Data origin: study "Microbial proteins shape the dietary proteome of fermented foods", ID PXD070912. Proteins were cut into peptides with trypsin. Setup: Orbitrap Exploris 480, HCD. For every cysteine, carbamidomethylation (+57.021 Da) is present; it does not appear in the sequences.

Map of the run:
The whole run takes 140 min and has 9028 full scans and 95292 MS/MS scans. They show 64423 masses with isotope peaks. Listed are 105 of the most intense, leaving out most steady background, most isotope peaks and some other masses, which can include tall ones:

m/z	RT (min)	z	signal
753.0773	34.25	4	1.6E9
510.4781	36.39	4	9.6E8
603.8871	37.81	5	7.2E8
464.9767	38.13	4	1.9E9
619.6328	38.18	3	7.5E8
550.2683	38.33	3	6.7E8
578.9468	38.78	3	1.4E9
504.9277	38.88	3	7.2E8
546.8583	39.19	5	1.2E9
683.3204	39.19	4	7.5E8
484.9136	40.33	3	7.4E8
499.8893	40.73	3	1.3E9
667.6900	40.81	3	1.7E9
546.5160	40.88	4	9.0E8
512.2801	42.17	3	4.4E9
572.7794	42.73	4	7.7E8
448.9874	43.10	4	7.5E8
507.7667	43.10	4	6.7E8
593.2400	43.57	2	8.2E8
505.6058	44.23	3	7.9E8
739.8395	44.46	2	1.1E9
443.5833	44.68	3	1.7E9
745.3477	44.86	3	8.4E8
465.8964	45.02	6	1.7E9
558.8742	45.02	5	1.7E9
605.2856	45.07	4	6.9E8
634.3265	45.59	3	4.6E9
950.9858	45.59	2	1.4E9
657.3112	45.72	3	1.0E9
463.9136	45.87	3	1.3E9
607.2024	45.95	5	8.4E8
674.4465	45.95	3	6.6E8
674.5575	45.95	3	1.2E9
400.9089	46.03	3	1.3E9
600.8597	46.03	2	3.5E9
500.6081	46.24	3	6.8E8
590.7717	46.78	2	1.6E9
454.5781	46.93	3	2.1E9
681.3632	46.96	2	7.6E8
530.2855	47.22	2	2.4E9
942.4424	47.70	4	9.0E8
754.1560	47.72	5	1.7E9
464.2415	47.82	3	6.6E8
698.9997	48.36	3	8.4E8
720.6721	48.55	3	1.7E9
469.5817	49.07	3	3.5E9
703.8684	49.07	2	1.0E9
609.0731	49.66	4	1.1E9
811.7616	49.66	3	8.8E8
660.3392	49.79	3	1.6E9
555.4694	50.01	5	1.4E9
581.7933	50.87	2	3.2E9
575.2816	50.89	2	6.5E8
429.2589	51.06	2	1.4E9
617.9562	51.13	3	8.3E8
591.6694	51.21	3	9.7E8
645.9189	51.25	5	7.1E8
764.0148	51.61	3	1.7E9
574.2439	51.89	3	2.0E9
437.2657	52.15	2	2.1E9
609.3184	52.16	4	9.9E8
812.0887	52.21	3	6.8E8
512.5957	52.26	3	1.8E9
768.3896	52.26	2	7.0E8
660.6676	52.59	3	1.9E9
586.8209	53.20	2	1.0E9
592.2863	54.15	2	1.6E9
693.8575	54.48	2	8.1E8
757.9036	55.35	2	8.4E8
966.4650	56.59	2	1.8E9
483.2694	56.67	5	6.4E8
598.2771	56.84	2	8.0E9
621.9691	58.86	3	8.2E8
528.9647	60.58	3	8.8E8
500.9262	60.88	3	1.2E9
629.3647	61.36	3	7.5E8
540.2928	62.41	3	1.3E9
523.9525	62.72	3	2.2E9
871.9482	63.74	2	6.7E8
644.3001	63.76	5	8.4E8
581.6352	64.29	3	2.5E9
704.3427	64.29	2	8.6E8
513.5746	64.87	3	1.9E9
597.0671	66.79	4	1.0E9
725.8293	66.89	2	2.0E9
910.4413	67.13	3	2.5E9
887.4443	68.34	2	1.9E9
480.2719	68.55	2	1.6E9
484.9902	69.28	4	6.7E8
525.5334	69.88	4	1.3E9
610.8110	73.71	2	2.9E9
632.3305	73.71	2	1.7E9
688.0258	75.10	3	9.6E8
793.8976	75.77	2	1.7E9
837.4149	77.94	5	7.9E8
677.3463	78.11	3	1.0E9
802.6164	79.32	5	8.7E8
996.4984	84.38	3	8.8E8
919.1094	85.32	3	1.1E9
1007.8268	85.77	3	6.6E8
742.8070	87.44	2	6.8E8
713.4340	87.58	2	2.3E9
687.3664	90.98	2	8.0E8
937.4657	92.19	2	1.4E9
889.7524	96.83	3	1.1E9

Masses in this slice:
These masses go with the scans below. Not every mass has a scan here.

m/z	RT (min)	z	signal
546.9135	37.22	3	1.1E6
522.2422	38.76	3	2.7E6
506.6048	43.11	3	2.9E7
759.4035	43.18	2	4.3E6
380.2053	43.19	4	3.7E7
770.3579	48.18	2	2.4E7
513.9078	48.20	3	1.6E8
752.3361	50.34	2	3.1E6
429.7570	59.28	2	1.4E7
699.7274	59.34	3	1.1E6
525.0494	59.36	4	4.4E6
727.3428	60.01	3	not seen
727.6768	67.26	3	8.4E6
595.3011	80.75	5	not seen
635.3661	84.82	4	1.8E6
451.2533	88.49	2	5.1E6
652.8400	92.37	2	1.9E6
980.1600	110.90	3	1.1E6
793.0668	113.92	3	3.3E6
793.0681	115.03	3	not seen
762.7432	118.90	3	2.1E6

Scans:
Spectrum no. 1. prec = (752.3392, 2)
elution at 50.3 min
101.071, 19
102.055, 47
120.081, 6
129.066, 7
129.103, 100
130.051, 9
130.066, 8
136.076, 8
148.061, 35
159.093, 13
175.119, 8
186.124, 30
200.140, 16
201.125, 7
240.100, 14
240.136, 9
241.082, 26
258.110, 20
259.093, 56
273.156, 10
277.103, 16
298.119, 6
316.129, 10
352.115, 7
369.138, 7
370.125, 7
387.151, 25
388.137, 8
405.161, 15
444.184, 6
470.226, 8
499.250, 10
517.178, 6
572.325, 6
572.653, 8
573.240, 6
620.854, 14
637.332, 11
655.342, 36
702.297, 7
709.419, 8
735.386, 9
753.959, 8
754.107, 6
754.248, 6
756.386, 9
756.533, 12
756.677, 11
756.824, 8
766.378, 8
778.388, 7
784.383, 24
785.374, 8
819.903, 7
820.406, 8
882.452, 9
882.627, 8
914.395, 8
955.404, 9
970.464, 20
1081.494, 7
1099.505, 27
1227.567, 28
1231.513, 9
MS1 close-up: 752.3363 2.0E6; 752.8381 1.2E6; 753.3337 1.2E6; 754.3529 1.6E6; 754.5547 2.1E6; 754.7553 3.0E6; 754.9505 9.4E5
Rank 1: GKSPEGVEWEQEE (99%)
Annotated peaks: 101.071 Q immonium, 102.055 E immonium, 130.051 y1-H2O, 148.061 y1, 159.093 W immonium, 186.124 b2, 240.100 int(EQ-H2O), 258.110 int(EQ), 259.093 y2-H2O, 273.156 b3, 277.103 y2, 298.119 int(EW-H2O), 316.129 int(EW), 387.151 y3-H2O, 388.137 y3-NH3, 405.161 y3, 499.250 b5, 517.178 y4-NH3, 637.332 b7-H2O, 655.342 b7, 756.386 a8, 766.378 b8-H2O, 784.383 b8, 970.464 b9, 1081.494 b10-H2O, 1099.505 b10, 1227.567 b11, 1231.513 y10

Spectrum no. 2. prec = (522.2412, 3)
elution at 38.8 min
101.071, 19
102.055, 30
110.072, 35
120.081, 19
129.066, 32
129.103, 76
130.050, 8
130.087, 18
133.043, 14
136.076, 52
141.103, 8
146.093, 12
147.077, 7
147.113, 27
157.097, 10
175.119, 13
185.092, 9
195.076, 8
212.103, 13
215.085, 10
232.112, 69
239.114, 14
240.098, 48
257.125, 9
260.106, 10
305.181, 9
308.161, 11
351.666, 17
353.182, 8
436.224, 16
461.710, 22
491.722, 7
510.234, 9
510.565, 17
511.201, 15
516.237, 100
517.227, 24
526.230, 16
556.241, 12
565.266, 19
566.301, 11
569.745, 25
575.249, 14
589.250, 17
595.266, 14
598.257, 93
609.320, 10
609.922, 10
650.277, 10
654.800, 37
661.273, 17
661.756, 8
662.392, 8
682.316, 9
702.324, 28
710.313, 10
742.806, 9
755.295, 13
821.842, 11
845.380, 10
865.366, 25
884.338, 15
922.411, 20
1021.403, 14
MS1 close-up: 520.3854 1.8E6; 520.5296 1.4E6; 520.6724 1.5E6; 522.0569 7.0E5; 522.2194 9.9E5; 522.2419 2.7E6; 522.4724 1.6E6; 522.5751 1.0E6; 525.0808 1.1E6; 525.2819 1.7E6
Rank 1: QQLGSEGYHEMGTK (99%)
Annotated peaks: 101.071 a1, 102.055 E immonium, 110.072 H immonium, 129.103 y1-H2O, 130.087 y1-NH3, 136.076 Y immonium, 147.113 y1, 239.114 b2-H2O, 240.098 b2-NH3, 257.125 b2, 305.181 y3, 351.666 y6(2+), 353.182 b3-NH3, 436.224 y4, 461.710 y8(2+), 491.722 b9-H2O(2+), 516.237 precursor-H2O(3+), 517.227 y9-H2O(2+), 526.230 y9(2+), 556.241 b10-H2O(2+), 565.266 y5, 569.745 y10(2+), 589.250 y11-H2O(2+), 598.257 y11(2+), 650.277 b12-H2O(2+), 654.800 y12(2+), 682.316 b7-H2O, 702.324 y6, 710.313 y13-NH3(2+), 845.380 b8-H2O, 922.411 y8

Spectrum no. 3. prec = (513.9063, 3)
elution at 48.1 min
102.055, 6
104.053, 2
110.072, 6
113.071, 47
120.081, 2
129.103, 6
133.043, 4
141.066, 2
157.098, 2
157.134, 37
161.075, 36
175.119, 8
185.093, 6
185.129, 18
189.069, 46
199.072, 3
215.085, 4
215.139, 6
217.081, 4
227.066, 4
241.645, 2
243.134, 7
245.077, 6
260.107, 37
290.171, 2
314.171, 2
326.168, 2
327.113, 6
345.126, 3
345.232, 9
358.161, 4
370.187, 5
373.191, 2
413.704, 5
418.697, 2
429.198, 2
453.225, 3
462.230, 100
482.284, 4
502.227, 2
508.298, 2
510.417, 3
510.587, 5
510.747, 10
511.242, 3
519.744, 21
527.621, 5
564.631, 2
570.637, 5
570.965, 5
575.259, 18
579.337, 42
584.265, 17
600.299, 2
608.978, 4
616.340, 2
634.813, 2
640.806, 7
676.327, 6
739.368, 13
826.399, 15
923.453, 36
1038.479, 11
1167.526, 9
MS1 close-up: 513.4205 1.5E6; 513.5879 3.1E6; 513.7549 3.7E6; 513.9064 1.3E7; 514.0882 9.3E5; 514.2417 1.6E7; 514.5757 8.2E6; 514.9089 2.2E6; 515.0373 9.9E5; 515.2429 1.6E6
Rank 1: GMAIEDPSCPHGIR (99%)
Annotated peaks: 102.055 E immonium, 104.053 M immonium, 110.072 H immonium, 133.043 C(cam) immonium, 157.098 int(PS-CO), 157.134 int(AI-CO), 161.075 a2, 175.119 y1, 185.093 int(PS), 185.129 int(AI), 189.069 b2, 215.139 int(IE-CO), 217.081 int(ED-CO), 227.066 int(ED-H2O), 241.645 y4(2+), 243.134 int(IE), 245.077 int(ED), 260.107 b3, 290.171 y5(2+), 314.171 int(AIE), 358.161 int(IED), 370.187 y6(2+), 373.191 b4, 413.704 y7(2+), 429.198 int(AIED), 453.225 y8-H2O(2+), 462.230 y8(2+), 482.284 y4, 519.744 y9(2+), 575.259 y10-H2O(2+), 579.337 y5, 584.265 y10(2+), 640.806 y11(2+), 676.327 y12(2+), 739.368 y6, 826.399 y7, 923.453 y8, 1038.479 y9, 1167.526 y10

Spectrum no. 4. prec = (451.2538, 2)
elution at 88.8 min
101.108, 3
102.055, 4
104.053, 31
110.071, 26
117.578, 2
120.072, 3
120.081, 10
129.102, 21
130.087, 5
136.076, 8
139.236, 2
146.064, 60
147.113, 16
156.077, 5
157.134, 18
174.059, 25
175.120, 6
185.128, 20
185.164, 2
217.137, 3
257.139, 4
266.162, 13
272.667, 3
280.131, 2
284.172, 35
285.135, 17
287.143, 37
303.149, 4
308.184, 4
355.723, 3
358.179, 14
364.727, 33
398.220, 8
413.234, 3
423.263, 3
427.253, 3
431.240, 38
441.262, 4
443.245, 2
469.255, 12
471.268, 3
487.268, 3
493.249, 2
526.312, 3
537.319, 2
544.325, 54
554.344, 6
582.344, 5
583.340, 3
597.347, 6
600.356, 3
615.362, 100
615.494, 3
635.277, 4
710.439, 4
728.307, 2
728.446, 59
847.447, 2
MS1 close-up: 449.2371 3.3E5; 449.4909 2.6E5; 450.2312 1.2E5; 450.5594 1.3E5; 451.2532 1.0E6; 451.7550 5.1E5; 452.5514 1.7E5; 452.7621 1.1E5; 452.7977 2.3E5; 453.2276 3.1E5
Rank 1: [Acetyl]-MLAIFHK (99%)
Annotated peaks: 101.108 K immonium, 104.053 M immonium, 110.071 H immonium, 120.081 F immonium, 129.102 y1-H2O, 130.087 y1-NH3, 146.064 a1, 147.113 y1, 157.134 int(LA-CO), 174.059 b1, 185.128 int(LA), 257.139 int(FH-CO), 266.162 y2-H2O, 272.667 y4(2+), 284.172 y2, 285.135 int(FH), 287.143 b2, 308.184 y5(2+), 358.179 b3, 364.727 y6(2+), 398.220 int(IFH), 431.240 y3, 469.255 int(AIFH), 471.268 b4, 526.312 y4-H2O, 544.325 y4, 615.362 y5, 728.446 y6

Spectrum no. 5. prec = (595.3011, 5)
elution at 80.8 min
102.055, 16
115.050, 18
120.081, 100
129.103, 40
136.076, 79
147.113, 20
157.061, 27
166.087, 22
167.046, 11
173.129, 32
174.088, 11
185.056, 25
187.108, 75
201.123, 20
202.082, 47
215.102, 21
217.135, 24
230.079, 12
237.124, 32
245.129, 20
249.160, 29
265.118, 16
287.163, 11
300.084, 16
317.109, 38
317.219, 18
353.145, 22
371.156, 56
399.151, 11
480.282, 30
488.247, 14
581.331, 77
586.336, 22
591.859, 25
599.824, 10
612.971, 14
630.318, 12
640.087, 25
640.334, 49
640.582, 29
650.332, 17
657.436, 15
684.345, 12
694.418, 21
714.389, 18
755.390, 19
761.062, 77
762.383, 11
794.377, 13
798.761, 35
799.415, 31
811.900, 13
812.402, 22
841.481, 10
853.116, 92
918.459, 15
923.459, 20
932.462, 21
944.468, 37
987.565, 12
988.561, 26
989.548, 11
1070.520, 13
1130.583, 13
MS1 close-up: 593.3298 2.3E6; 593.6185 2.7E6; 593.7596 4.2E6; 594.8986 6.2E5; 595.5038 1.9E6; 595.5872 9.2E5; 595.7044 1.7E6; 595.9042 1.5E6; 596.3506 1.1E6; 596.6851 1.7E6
Rank 1: SNDVYLPRDEAFGHLKSSDFLTYGLK (90%)
Annotated peaks: 102.055 E immonium, 120.081 F immonium, 129.103 y1-H2O, 136.076 Y immonium, 147.113 y1, 174.088 a2, 185.056 b2-NH3, 187.108 int(DV-CO), 202.082 b2, 215.102 int(DV), 230.079 int(ND), 237.124 int(TY-CO), 265.118 int(TY), 300.084 b3-NH3, 317.109 b3, 317.219 y3, 399.151 b4-NH3, 480.282 y4, 581.331 y5, 694.418 y6, 761.062 y20(3+), 798.761 y21(3+), 841.481 y7, 853.116 y22(3+), 1130.583 y10

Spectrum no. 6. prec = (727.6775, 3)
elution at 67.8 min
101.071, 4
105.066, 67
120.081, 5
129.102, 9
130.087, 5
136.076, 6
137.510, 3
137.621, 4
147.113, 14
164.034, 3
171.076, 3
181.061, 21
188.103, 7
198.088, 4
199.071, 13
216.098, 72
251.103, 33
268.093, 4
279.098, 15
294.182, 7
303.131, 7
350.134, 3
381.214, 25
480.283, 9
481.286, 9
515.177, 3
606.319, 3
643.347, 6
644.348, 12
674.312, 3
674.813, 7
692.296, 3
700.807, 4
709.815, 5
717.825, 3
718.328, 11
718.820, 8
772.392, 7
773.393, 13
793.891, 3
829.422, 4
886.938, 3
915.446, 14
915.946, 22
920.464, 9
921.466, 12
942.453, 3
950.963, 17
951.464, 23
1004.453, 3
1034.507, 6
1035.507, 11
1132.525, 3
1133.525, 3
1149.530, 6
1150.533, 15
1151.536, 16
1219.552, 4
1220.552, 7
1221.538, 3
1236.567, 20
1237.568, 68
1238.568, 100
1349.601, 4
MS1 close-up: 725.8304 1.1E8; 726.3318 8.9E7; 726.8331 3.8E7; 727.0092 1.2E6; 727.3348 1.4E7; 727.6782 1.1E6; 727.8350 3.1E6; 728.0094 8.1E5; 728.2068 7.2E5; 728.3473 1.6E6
Rank 1: DYAGDAVQNIKDYANDAAHK with an M+2 precursor (90%)
Annotated peaks: 101.071 Q immonium, 129.102 y1-H2O, 130.087 y1-NH3, 136.076 Y immonium, 147.113 y1, 251.103 a2, 279.098 b2, 350.134 b3, 692.296 b7, 718.328 b13-H2O(2+), 718.820 b13-NH3(2+), 793.891 y14(2+), 829.422 y15(2+), 886.938 y16(2+), 915.446 y17(2+), 915.946 y17(2+) 13C, 942.453 y18-NH3(2+), 950.963 y18(2+), 951.464 y18(2+) 13C, 1004.453 y9, 1132.525 y10, 1133.525 y10 13C

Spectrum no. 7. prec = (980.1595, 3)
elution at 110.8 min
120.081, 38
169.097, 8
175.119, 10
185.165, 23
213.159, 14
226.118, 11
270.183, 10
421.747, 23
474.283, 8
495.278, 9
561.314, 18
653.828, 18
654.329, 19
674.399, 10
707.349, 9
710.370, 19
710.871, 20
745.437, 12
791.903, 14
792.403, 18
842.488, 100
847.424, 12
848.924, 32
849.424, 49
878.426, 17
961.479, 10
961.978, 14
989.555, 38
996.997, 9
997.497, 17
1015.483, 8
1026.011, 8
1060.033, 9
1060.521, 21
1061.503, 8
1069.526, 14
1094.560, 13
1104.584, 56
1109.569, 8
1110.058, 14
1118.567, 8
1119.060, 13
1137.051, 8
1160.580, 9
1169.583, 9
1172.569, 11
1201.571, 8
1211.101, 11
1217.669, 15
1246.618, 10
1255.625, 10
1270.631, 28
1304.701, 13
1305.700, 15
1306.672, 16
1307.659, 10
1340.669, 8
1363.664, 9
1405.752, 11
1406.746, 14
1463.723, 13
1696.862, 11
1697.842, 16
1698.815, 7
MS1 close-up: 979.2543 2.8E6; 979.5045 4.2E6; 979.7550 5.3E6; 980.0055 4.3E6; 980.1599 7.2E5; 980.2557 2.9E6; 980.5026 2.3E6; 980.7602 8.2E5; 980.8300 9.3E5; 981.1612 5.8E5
Rank 1: VIGEPVASGLALDESWLWHPDFETAAK (90%)
Annotated peaks: 120.081 F immonium, 185.165 a2, 213.159 b2, 270.183 b3, 878.426 y8, 1015.483 y9, 1137.051 b21(2+), 1172.569 y21(2+), 1201.571 y10, 1270.631 y23(2+), 1363.664 y25(2+), 1698.815 y14-H2O
Likely co-fragmented peptide: LRHNIGQTSSPDIYNPQAGSVTTATSLDFPALSWLR (4+, m/z 979.25): 175.119 y1, 474.283 y3, 561.314 y4, 674.399 y5, 745.437 y6, 842.488 y7, 989.555 y8, 1104.584 y9, 1217.669 y10, 1304.701 y11, 1405.752 y12

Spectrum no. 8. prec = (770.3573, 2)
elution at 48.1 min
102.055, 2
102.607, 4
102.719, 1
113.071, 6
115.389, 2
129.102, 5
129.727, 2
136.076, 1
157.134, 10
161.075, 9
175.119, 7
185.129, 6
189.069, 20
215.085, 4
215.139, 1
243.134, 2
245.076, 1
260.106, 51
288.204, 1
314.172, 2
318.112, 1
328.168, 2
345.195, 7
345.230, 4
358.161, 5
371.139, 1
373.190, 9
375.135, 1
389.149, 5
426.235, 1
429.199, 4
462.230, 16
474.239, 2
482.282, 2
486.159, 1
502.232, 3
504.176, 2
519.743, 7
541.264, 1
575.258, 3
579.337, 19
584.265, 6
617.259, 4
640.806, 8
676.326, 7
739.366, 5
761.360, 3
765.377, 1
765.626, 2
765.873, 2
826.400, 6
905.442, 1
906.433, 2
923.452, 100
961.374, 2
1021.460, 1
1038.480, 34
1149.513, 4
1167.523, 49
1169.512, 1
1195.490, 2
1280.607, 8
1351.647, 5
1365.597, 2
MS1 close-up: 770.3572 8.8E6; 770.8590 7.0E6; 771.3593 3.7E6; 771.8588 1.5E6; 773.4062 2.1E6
The same neutral mass as scan 3, at another charge and at about the same time. Recurring here: that scan's y8, y8(2+), y9, y9(2+), y10, y10(2+), y11(2+) and y12(2+).
Rank 1: GMAIEDPSCPHGIR (99%)
Annotated peaks: 102.055 E immonium, 157.134 int(AI-CO), 161.075 a2, 175.119 y1, 185.129 int(AI), 189.069 b2, 215.139 int(IE-CO), 243.134 int(IE), 245.076 int(ED), 260.106 b3, 288.204 y2, 314.172 int(AIE), 345.195 a4, 358.161 int(IED), 373.190 b4, 429.199 int(AIED), 462.230 y8(2+), 474.239 a5, 482.282 y4, 502.232 b5, 519.743 y9(2+), 575.258 y10-H2O(2+), 579.337 y5, 584.265 y10(2+), 617.259 b6, 640.806 y11(2+), 676.326 y12(2+), 739.366 y6, 826.400 y7, 905.442 y8-H2O, 906.433 y8-NH3, 923.452 y8, 961.374 b9, 1021.460 y9-NH3, 1038.480 y9, 1149.513 y10-H2O, 1167.523 y10, 1195.490 b11, 1280.607 y11, 1351.647 y12, 1365.597 b13

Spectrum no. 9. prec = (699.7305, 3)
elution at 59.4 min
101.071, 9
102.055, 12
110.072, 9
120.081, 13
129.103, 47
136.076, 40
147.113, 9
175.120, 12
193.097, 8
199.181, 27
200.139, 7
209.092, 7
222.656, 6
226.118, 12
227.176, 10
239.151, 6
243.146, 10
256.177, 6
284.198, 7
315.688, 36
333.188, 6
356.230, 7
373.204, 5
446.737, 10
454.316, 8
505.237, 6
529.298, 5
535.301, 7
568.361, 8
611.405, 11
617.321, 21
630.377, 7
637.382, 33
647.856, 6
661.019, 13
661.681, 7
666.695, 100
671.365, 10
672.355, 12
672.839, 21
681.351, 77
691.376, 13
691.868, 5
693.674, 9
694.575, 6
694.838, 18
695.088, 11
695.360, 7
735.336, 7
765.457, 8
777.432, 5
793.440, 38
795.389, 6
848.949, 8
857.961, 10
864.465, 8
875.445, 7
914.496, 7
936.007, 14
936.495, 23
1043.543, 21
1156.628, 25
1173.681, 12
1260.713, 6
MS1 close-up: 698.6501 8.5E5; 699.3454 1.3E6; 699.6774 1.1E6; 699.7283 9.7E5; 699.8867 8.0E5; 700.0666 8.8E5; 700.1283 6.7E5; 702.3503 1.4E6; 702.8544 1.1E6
Rank 1: LIGVEPVESPVLSGGKPGPHK (99%)
Annotated peaks: 102.055 E immonium, 110.072 H immonium, 129.103 y1-H2O, 147.113 y1, 199.181 a2, 227.176 b2, 243.146 int(GGK), 284.198 b3, 535.301 y5, 777.432 y8, 793.440 y16(2+), 848.949 y17-H2O(2+), 857.961 y17(2+), 864.465 y9, 936.007 y19(2+), 1173.681 y12, 1260.713 y13

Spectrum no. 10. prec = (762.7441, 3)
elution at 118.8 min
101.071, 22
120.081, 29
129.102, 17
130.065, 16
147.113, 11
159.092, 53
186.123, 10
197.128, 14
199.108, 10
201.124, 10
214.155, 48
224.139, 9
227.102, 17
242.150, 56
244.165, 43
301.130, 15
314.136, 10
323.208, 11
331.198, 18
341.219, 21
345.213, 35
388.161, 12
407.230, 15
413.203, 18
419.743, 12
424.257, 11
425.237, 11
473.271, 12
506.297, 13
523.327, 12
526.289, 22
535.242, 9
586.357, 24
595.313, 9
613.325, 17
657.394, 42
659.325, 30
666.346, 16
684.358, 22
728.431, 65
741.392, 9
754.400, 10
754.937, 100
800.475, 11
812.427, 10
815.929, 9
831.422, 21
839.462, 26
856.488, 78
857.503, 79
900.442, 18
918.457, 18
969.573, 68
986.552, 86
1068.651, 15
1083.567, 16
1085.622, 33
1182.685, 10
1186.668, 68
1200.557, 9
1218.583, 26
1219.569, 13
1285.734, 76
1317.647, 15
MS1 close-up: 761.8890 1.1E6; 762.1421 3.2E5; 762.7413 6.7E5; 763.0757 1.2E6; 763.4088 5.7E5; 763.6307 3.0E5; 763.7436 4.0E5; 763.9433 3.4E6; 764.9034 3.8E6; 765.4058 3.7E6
Rank 1: PESVLSAFSWNVLQAALQTPK (99%)
Annotated peaks: 101.071 Q immonium, 120.081 F immonium, 129.102 y1-H2O, 147.113 y1, 159.092 W immonium, 199.108 a2, 201.124 int(LS), 214.155 int(LQ-CO), 227.102 b2, 242.150 int(LQ), 244.165 y2, 301.130 int(WN), 314.136 b3, 341.219 int(VLQ), 345.213 y3, 388.161 int(SWN), 413.203 b4, 419.743 y8-H2O(2+), 473.271 y4, 526.289 b5, 586.357 y5, 595.313 b6-H2O, 613.325 b6, 657.394 y6, 666.346 b7-H2O, 684.358 b7, 728.431 y7, 831.422 b8, 839.462 y8-NH3, 856.488 y8, 900.442 b9-H2O, 918.457 b9, 969.573 y9, 1068.651 y10, 1182.685 y11, 1200.557 b11-H2O, 1218.583 b11, 1317.647 b12

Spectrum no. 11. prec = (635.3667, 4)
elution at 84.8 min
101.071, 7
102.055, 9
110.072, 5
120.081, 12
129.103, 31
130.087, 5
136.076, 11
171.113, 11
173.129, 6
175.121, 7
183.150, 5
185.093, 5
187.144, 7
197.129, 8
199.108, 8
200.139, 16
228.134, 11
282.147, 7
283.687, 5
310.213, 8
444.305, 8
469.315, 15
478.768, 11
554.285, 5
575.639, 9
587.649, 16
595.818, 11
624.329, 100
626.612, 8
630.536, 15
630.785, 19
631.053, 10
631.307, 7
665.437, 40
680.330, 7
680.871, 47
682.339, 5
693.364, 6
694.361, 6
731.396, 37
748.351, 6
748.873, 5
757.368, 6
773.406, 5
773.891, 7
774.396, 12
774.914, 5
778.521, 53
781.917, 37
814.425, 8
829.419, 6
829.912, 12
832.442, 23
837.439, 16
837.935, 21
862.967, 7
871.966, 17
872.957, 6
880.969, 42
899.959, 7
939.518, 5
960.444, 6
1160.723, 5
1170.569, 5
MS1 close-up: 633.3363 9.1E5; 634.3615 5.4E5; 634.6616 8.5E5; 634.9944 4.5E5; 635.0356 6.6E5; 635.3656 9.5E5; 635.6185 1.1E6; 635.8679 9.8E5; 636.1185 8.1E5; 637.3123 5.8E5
Rank 1: KLNLPVLPTTTIGSFPQTADLRR (99%)
Annotated peaks: 101.071 Q immonium, 120.081 F immonium, 171.113 int(IG), 175.121 y1, 197.129 int(PV), 199.108 int(PT), 200.139 int(LN-CO), 228.134 int(LN), 283.687 b5(2+), 310.213 int(LPV), 444.305 y3, 469.315 b4, 478.768 y8(2+), 587.649 y16(3+), 595.818 y10(2+), 624.329 y11(2+), 665.437 b6, 680.871 y12(2+), 731.396 y13(2+), 773.406 y14-NH3(2+), 778.521 b7, 781.917 y14(2+), 832.442 y15(2+), 871.966 y16-H2O(2+), 880.969 y16(2+)

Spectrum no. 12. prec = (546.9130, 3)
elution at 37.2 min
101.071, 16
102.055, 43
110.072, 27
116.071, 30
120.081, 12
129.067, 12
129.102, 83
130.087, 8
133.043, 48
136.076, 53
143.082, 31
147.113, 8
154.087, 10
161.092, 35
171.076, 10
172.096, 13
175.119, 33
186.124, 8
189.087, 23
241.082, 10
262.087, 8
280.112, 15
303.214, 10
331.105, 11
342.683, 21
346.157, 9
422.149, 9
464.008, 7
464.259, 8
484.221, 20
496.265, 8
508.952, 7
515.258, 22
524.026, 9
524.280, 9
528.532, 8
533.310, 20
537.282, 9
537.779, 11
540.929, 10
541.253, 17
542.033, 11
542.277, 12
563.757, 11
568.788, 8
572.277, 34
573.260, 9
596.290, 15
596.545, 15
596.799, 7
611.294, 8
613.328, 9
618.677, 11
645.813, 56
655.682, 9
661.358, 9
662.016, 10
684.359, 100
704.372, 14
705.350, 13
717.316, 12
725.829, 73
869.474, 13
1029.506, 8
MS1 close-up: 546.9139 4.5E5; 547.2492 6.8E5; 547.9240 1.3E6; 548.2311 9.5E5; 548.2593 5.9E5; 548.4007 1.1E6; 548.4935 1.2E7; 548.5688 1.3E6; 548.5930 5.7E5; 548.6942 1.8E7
Rank 1: STCFNCGKPGHFAR (99%)
Annotated peaks: 110.072 H immonium, 120.081 F immonium, 133.043 C(cam) immonium, 161.092 a2, 171.076 b2-H2O, 175.119 y1, 186.124 int(GK), 189.087 b2, 262.087 int(TC), 331.105 b3-H2O, 342.683 y6(2+), 346.157 int(CGK), 422.149 int(CFN), 484.221 y12(3+), 515.258 y9(2+), 572.277 y10(2+), 645.813 y11(2+), 684.359 y6, 717.316 y12-NH3(2+), 725.829 y12(2+), 869.474 y8, 1029.506 y9

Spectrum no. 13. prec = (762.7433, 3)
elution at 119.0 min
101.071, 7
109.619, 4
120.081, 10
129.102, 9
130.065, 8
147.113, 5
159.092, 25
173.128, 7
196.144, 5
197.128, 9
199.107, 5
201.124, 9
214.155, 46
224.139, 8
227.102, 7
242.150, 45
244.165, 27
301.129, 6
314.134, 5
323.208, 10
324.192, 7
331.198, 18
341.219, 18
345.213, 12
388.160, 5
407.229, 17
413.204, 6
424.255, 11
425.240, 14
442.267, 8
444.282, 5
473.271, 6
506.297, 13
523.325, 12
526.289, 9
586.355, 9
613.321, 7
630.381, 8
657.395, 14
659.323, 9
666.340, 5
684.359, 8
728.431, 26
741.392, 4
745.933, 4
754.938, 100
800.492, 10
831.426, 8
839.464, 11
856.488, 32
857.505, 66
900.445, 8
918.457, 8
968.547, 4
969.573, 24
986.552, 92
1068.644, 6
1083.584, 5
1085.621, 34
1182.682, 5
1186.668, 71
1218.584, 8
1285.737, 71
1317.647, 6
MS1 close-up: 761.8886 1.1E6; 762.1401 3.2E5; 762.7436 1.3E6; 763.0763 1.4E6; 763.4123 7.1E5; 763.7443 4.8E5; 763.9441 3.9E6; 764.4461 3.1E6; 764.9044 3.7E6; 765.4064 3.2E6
Same precursor as scan 10 and at about the same time. Recurring here: scan 10's y4, y5, y6, y7, y8, y9, y10 and y11.
Rank 1: PESVLSAFSWNVLQAALQTPK (99%)
Annotated peaks: 101.071 Q immonium, 120.081 F immonium, 129.102 y1-H2O, 147.113 y1, 159.092 W immonium, 199.107 a2, 227.102 b2, 244.165 y2, 314.134 b3, 341.219 int(VLQ), 345.213 y3, 388.160 int(SWN), 413.204 b4, 473.271 y4, 526.289 b5, 586.355 y5, 613.321 b6, 657.395 y6, 666.340 b7-H2O, 684.359 b7, 728.431 y7, 831.426 b8, 839.464 y8-NH3, 856.488 y8, 900.445 b9-H2O, 918.457 b9, 969.573 y9, 1068.644 y10, 1182.682 y11, 1218.584 b11, 1317.647 b12

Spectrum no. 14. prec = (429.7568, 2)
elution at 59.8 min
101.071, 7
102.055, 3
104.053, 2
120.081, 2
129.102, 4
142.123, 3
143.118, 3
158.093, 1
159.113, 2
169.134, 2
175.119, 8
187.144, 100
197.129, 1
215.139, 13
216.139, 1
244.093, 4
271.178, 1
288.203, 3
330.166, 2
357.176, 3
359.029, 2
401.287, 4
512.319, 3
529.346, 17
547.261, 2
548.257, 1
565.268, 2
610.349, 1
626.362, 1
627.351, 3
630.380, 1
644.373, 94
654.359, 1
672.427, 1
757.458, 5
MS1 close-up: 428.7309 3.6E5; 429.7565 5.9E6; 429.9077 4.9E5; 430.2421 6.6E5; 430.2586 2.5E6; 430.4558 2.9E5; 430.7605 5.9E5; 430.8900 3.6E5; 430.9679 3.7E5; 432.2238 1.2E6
Rank 1: TIDQLLR (95%)
Annotated peaks: 101.071 Q immonium, 158.093 y1-NH3, 175.119 y1, 187.144 a2, 197.129 b2-H2O, 215.139 b2, 244.093 int(DQ), 271.178 y2-NH3, 288.203 y2, 330.166 b3, 357.176 int(IDQ), 401.287 y3, 512.319 y4-NH3, 529.346 y4, 626.362 y5-H2O, 627.351 y5-NH3, 644.373 y5, 757.458 y6

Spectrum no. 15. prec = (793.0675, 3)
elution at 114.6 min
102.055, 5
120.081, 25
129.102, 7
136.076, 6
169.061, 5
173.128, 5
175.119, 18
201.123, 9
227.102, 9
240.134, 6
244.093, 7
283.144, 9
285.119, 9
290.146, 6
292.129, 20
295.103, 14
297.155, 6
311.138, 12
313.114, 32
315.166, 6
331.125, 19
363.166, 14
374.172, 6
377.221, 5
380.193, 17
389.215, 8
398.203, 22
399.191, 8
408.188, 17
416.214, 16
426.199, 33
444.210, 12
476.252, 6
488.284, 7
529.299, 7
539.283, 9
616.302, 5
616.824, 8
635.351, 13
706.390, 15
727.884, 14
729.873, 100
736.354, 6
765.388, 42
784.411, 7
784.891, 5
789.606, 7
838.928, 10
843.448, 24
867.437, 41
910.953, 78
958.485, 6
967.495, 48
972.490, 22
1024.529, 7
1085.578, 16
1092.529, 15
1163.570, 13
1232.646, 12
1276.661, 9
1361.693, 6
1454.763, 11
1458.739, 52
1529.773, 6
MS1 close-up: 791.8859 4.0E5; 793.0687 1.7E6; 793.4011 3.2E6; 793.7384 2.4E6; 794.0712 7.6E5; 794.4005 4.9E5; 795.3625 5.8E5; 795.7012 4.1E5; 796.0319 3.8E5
Rank 1: EGGSILSGFAPEFLEHAFVVDR (99%)
Annotated peaks: 102.055 a1, 120.081 F immonium, 169.061 b2-H2O, 173.128 int(SI-CO), 175.119 y1, 201.123 int(SI), 227.102 int(PE), 244.093 b3, 290.146 y2, 292.129 int(SGF), 313.114 b4-H2O, 315.166 int(GGSI), 331.125 b4, 363.166 int(SGFA), 374.172 int(PEF), 380.193 int(LEH), 389.215 y3, 416.214 a5, 426.199 b5-H2O, 444.210 b5, 488.284 y4, 539.283 b6-H2O, 616.302 int(PEFLE), 616.824 y10(2+), 635.351 y5, 706.390 y6, 729.873 y12(2+), 765.388 y13(2+), 838.928 y14(2+), 843.448 y7, 867.437 y15(2+), 910.953 y16(2+), 958.485 y17-H2O(2+), 967.495 y17(2+), 972.490 y8, 1085.578 y9, 1232.646 y10, 1361.693 y11, 1458.739 y12, 1529.773 y13

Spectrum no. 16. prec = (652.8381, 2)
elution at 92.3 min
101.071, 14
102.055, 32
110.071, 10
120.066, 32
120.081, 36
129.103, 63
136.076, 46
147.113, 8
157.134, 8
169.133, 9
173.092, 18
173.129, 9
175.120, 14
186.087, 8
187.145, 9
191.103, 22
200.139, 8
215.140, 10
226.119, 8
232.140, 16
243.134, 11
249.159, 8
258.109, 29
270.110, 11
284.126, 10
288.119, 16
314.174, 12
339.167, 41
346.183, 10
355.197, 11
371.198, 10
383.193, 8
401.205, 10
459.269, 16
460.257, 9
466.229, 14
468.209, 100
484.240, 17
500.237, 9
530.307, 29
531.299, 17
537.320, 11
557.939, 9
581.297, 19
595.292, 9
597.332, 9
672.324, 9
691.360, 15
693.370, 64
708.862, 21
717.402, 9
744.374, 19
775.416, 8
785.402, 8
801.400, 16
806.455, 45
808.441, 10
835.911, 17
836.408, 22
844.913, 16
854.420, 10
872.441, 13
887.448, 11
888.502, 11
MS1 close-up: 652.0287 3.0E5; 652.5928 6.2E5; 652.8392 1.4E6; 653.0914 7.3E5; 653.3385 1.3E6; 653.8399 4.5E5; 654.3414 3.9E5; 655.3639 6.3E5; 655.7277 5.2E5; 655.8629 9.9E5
Rank 1: ESAITIGEALEAT (99%)
Annotated peaks: 102.055 a1, 120.066 y1, 173.092 y2-H2O, 191.103 y2, 270.110 b3-H2O, 288.119 b3, 383.193 b4-H2O, 401.205 b4, 484.240 b5-H2O, 672.324 y7-H2O, 785.402 y8-H2O, 801.400 b8, 854.420 b9-H2O, 872.441 b9

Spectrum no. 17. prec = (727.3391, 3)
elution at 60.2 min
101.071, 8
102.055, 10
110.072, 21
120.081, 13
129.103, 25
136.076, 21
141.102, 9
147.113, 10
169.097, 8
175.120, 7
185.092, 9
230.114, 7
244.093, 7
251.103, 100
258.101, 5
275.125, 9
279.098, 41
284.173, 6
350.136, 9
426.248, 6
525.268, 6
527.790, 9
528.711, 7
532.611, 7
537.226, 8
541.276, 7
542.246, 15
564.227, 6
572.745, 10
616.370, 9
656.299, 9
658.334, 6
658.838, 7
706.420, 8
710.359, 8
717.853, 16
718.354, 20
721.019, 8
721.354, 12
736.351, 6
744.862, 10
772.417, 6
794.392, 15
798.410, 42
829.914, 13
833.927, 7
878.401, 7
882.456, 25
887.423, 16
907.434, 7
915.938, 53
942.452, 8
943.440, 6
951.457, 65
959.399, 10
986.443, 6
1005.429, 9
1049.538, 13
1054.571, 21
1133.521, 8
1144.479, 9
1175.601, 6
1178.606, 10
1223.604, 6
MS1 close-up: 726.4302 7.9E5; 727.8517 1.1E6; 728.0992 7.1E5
Rank 1: DYAGDAVQNIKDYAN[Deamidated]DAAHK (98%)
Annotated peaks: 101.071 Q immonium, 110.072 H immonium, 129.103 y1-H2O, 136.076 Y immonium, 147.113 y1, 244.093 int(AGD), 251.103 a2, 279.098 b2, 284.173 y2, 350.136 b3, 426.248 y4, 541.276 y5, 656.299 y6, 736.351 y13-NH3(2+), 744.862 y13(2+), 794.392 y14(2+), 829.914 y15(2+), 887.423 y16(2+), 907.434 y17-NH3(2+), 915.938 y17(2+), 942.452 y18-H2O(2+), 951.457 y18(2+), 1005.429 y9, 1133.521 y10

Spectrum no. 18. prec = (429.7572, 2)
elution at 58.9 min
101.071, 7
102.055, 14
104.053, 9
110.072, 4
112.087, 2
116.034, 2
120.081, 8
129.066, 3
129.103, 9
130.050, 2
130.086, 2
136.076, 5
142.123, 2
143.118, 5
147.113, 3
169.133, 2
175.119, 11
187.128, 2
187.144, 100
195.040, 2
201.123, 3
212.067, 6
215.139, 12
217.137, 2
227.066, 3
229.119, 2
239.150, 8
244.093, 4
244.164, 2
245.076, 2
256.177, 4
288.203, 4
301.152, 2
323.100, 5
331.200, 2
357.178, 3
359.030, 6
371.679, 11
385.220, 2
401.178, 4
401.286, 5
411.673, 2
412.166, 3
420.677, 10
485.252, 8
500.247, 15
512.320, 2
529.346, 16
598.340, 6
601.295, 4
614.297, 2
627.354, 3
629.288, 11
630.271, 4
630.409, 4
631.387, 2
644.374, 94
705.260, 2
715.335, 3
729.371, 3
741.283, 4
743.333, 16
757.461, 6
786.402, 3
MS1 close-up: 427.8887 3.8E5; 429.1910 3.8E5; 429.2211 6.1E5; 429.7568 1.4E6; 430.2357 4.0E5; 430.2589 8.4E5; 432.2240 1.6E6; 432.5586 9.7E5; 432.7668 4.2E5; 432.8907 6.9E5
Same precursor as scan 14. Shared peaks include that scan's b2, y1, y2, y3, y4, y5 and y6.
Rank 1: TIDQLLR (95%)
Annotated peaks: 101.071 Q immonium, 112.087 R-NH3 immonium, 175.119 y1, 187.144 a2, 201.123 int(ID-CO), 215.139 b2, 229.119 int(ID), 244.093 int(DQ), 288.203 y2, 357.178 int(IDQ), 401.286 y3, 512.320 y4-NH3, 529.346 y4, 644.374 y5, 757.461 y6

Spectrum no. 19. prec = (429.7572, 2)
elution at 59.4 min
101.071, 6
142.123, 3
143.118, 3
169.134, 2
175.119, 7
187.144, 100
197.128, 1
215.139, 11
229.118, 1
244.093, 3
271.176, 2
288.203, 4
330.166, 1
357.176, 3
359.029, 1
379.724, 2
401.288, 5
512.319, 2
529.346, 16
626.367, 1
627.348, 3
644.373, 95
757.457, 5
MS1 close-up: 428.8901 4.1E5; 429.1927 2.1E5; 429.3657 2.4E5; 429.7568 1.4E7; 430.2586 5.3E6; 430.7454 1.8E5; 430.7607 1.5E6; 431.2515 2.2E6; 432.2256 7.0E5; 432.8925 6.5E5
Same precursor as scan 18 and at about the same time. Recurring here: that scan's b2, y1, y2, y3, y4, y5 and y6.
Rank 1: TIDQLLR (95%)
Annotated peaks: 101.071 Q immonium, 175.119 y1, 187.144 a2, 197.128 b2-H2O, 215.139 b2, 229.118 int(ID), 244.093 int(DQ), 271.176 y2-NH3, 288.203 y2, 330.166 b3, 357.176 int(IDQ), 401.288 y3, 512.319 y4-NH3, 529.346 y4, 626.367 y5-H2O, 627.348 y5-NH3, 644.373 y5, 757.457 y6

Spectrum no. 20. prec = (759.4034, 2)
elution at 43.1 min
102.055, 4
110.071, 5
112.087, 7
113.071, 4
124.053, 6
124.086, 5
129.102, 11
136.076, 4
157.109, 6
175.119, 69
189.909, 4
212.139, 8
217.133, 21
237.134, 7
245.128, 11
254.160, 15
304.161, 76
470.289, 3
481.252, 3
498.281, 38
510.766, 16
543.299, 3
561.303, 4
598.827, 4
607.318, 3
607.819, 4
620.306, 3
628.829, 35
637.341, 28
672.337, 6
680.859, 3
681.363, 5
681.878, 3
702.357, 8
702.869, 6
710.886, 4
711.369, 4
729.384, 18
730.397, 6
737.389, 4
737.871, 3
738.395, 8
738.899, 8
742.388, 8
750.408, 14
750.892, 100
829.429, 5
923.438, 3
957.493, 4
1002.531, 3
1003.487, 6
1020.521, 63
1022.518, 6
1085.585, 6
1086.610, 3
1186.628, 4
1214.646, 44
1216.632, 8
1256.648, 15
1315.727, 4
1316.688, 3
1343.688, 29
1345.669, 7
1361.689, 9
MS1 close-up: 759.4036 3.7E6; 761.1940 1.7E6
Rank 1: PFPRPPHQKEER (99%)
Annotated peaks: 102.055 E immonium, 110.071 H immonium, 112.087 R-NH3 immonium, 157.109 y1-H2O, 175.119 y1, 217.133 a2, 245.128 b2, 254.160 int(PR), 304.161 y2, 470.289 a4, 481.252 b4-NH3, 498.281 b4, 510.766 y8(2+), 543.299 b9(2+), 561.303 y4, 598.827 b10-H2O(2+), 607.819 b10(2+), 628.829 y10-NH3(2+), 637.341 y10(2+), 672.337 b11(2+), 702.357 y11-NH3(2+), 710.886 y11(2+), 750.408 precursor-H2O(2+), 750.892 precursor-NH3(2+), 957.493 b8, 1002.531 y8-H2O, 1003.487 y8-NH3, 1020.521 y8, 1085.585 b9, 1214.646 b10, 1256.648 y10-NH3, 1343.688 b11

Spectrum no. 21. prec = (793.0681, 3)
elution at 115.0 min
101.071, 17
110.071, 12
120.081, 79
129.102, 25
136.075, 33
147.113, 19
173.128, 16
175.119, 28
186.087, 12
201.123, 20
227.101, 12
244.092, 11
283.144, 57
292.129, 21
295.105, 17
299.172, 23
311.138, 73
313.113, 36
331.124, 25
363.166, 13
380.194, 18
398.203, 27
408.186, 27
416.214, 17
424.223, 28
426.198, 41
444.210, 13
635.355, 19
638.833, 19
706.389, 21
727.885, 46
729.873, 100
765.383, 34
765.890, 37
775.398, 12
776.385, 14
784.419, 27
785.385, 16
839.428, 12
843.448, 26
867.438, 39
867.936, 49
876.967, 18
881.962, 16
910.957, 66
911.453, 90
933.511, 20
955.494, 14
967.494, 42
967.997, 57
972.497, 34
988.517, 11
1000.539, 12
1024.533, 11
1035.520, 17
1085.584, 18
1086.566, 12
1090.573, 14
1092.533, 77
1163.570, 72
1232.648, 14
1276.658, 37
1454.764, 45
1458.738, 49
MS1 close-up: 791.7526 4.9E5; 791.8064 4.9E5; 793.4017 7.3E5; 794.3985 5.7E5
Same precursor as scan 15 and at about the same time. The peaks in common include that scan's y9, y10, y12, y12(2+), y13(2+), y15(2+), y16(2+) and y17(2+).
Rank 1: EGGSILSGFAPEFLEHAFVVDR (99%)
Annotated peaks: 110.071 H immonium, 120.081 F immonium, 175.119 y1, 244.092 b3, 292.129 int(SGF), 313.113 b4-H2O, 331.124 b4, 363.166 int(SGFA), 380.194 int(LEH), 416.214 a5, 426.198 b5-H2O, 444.210 b5, 635.355 y5, 706.389 y6, 729.873 y12(2+), 765.383 y13(2+), 765.890 y13(2+) 13C, 843.448 y7, 867.438 y15(2+), 867.936 y15(2+) 13C, 910.957 y16(2+), 911.453 y16(2+) 13C, 967.494 y17(2+), 967.997 y17(2+) 13C, 972.497 y8, 1035.520 b20-H2O(2+), 1085.584 y9, 1232.648 y10, 1458.738 y12

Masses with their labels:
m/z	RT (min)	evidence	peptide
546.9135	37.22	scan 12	STCFNCGKPGHFAR
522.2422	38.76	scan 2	QQLGSEGYHEMGTK
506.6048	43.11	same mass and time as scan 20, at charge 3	PFPRPPHQKEER
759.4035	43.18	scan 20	PFPRPPHQKEER
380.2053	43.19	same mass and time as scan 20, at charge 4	PFPRPPHQKEER
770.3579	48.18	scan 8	GMAIEDPSCPHGIR
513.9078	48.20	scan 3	GMAIEDPSCPHGIR
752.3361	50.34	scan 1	GKSPEGVEWEQEE
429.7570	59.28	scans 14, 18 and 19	TIDQLLR
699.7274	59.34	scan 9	LIGVEPVESPVLSGGKPGPHK
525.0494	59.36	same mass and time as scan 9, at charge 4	LIGVEPVESPVLSGGKPGPHK
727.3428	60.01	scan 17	DYAGDAVQNIKDYAN[Deamidated]DAAHK
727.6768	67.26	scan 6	DYAGDAVQNIKDYANDAAHK with an M+2 precursor
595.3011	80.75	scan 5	SNDVYLPRDEAFGHLKSSDFLTYGLK
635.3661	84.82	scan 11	KLNLPVLPTTTIGSFPQTADLRR
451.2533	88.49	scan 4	[Acetyl]-MLAIFHK
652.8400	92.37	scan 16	ESAITIGEALEAT
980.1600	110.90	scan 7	VIGEPVASGLALDESWLWHPDFETAAK
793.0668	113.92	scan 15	EGGSILSGFAPEFLEHAFVVDR
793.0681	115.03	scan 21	EGGSILSGFAPEFLEHAFVVDR
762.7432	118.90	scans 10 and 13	PESVLSAFSWNVLQAALQTPK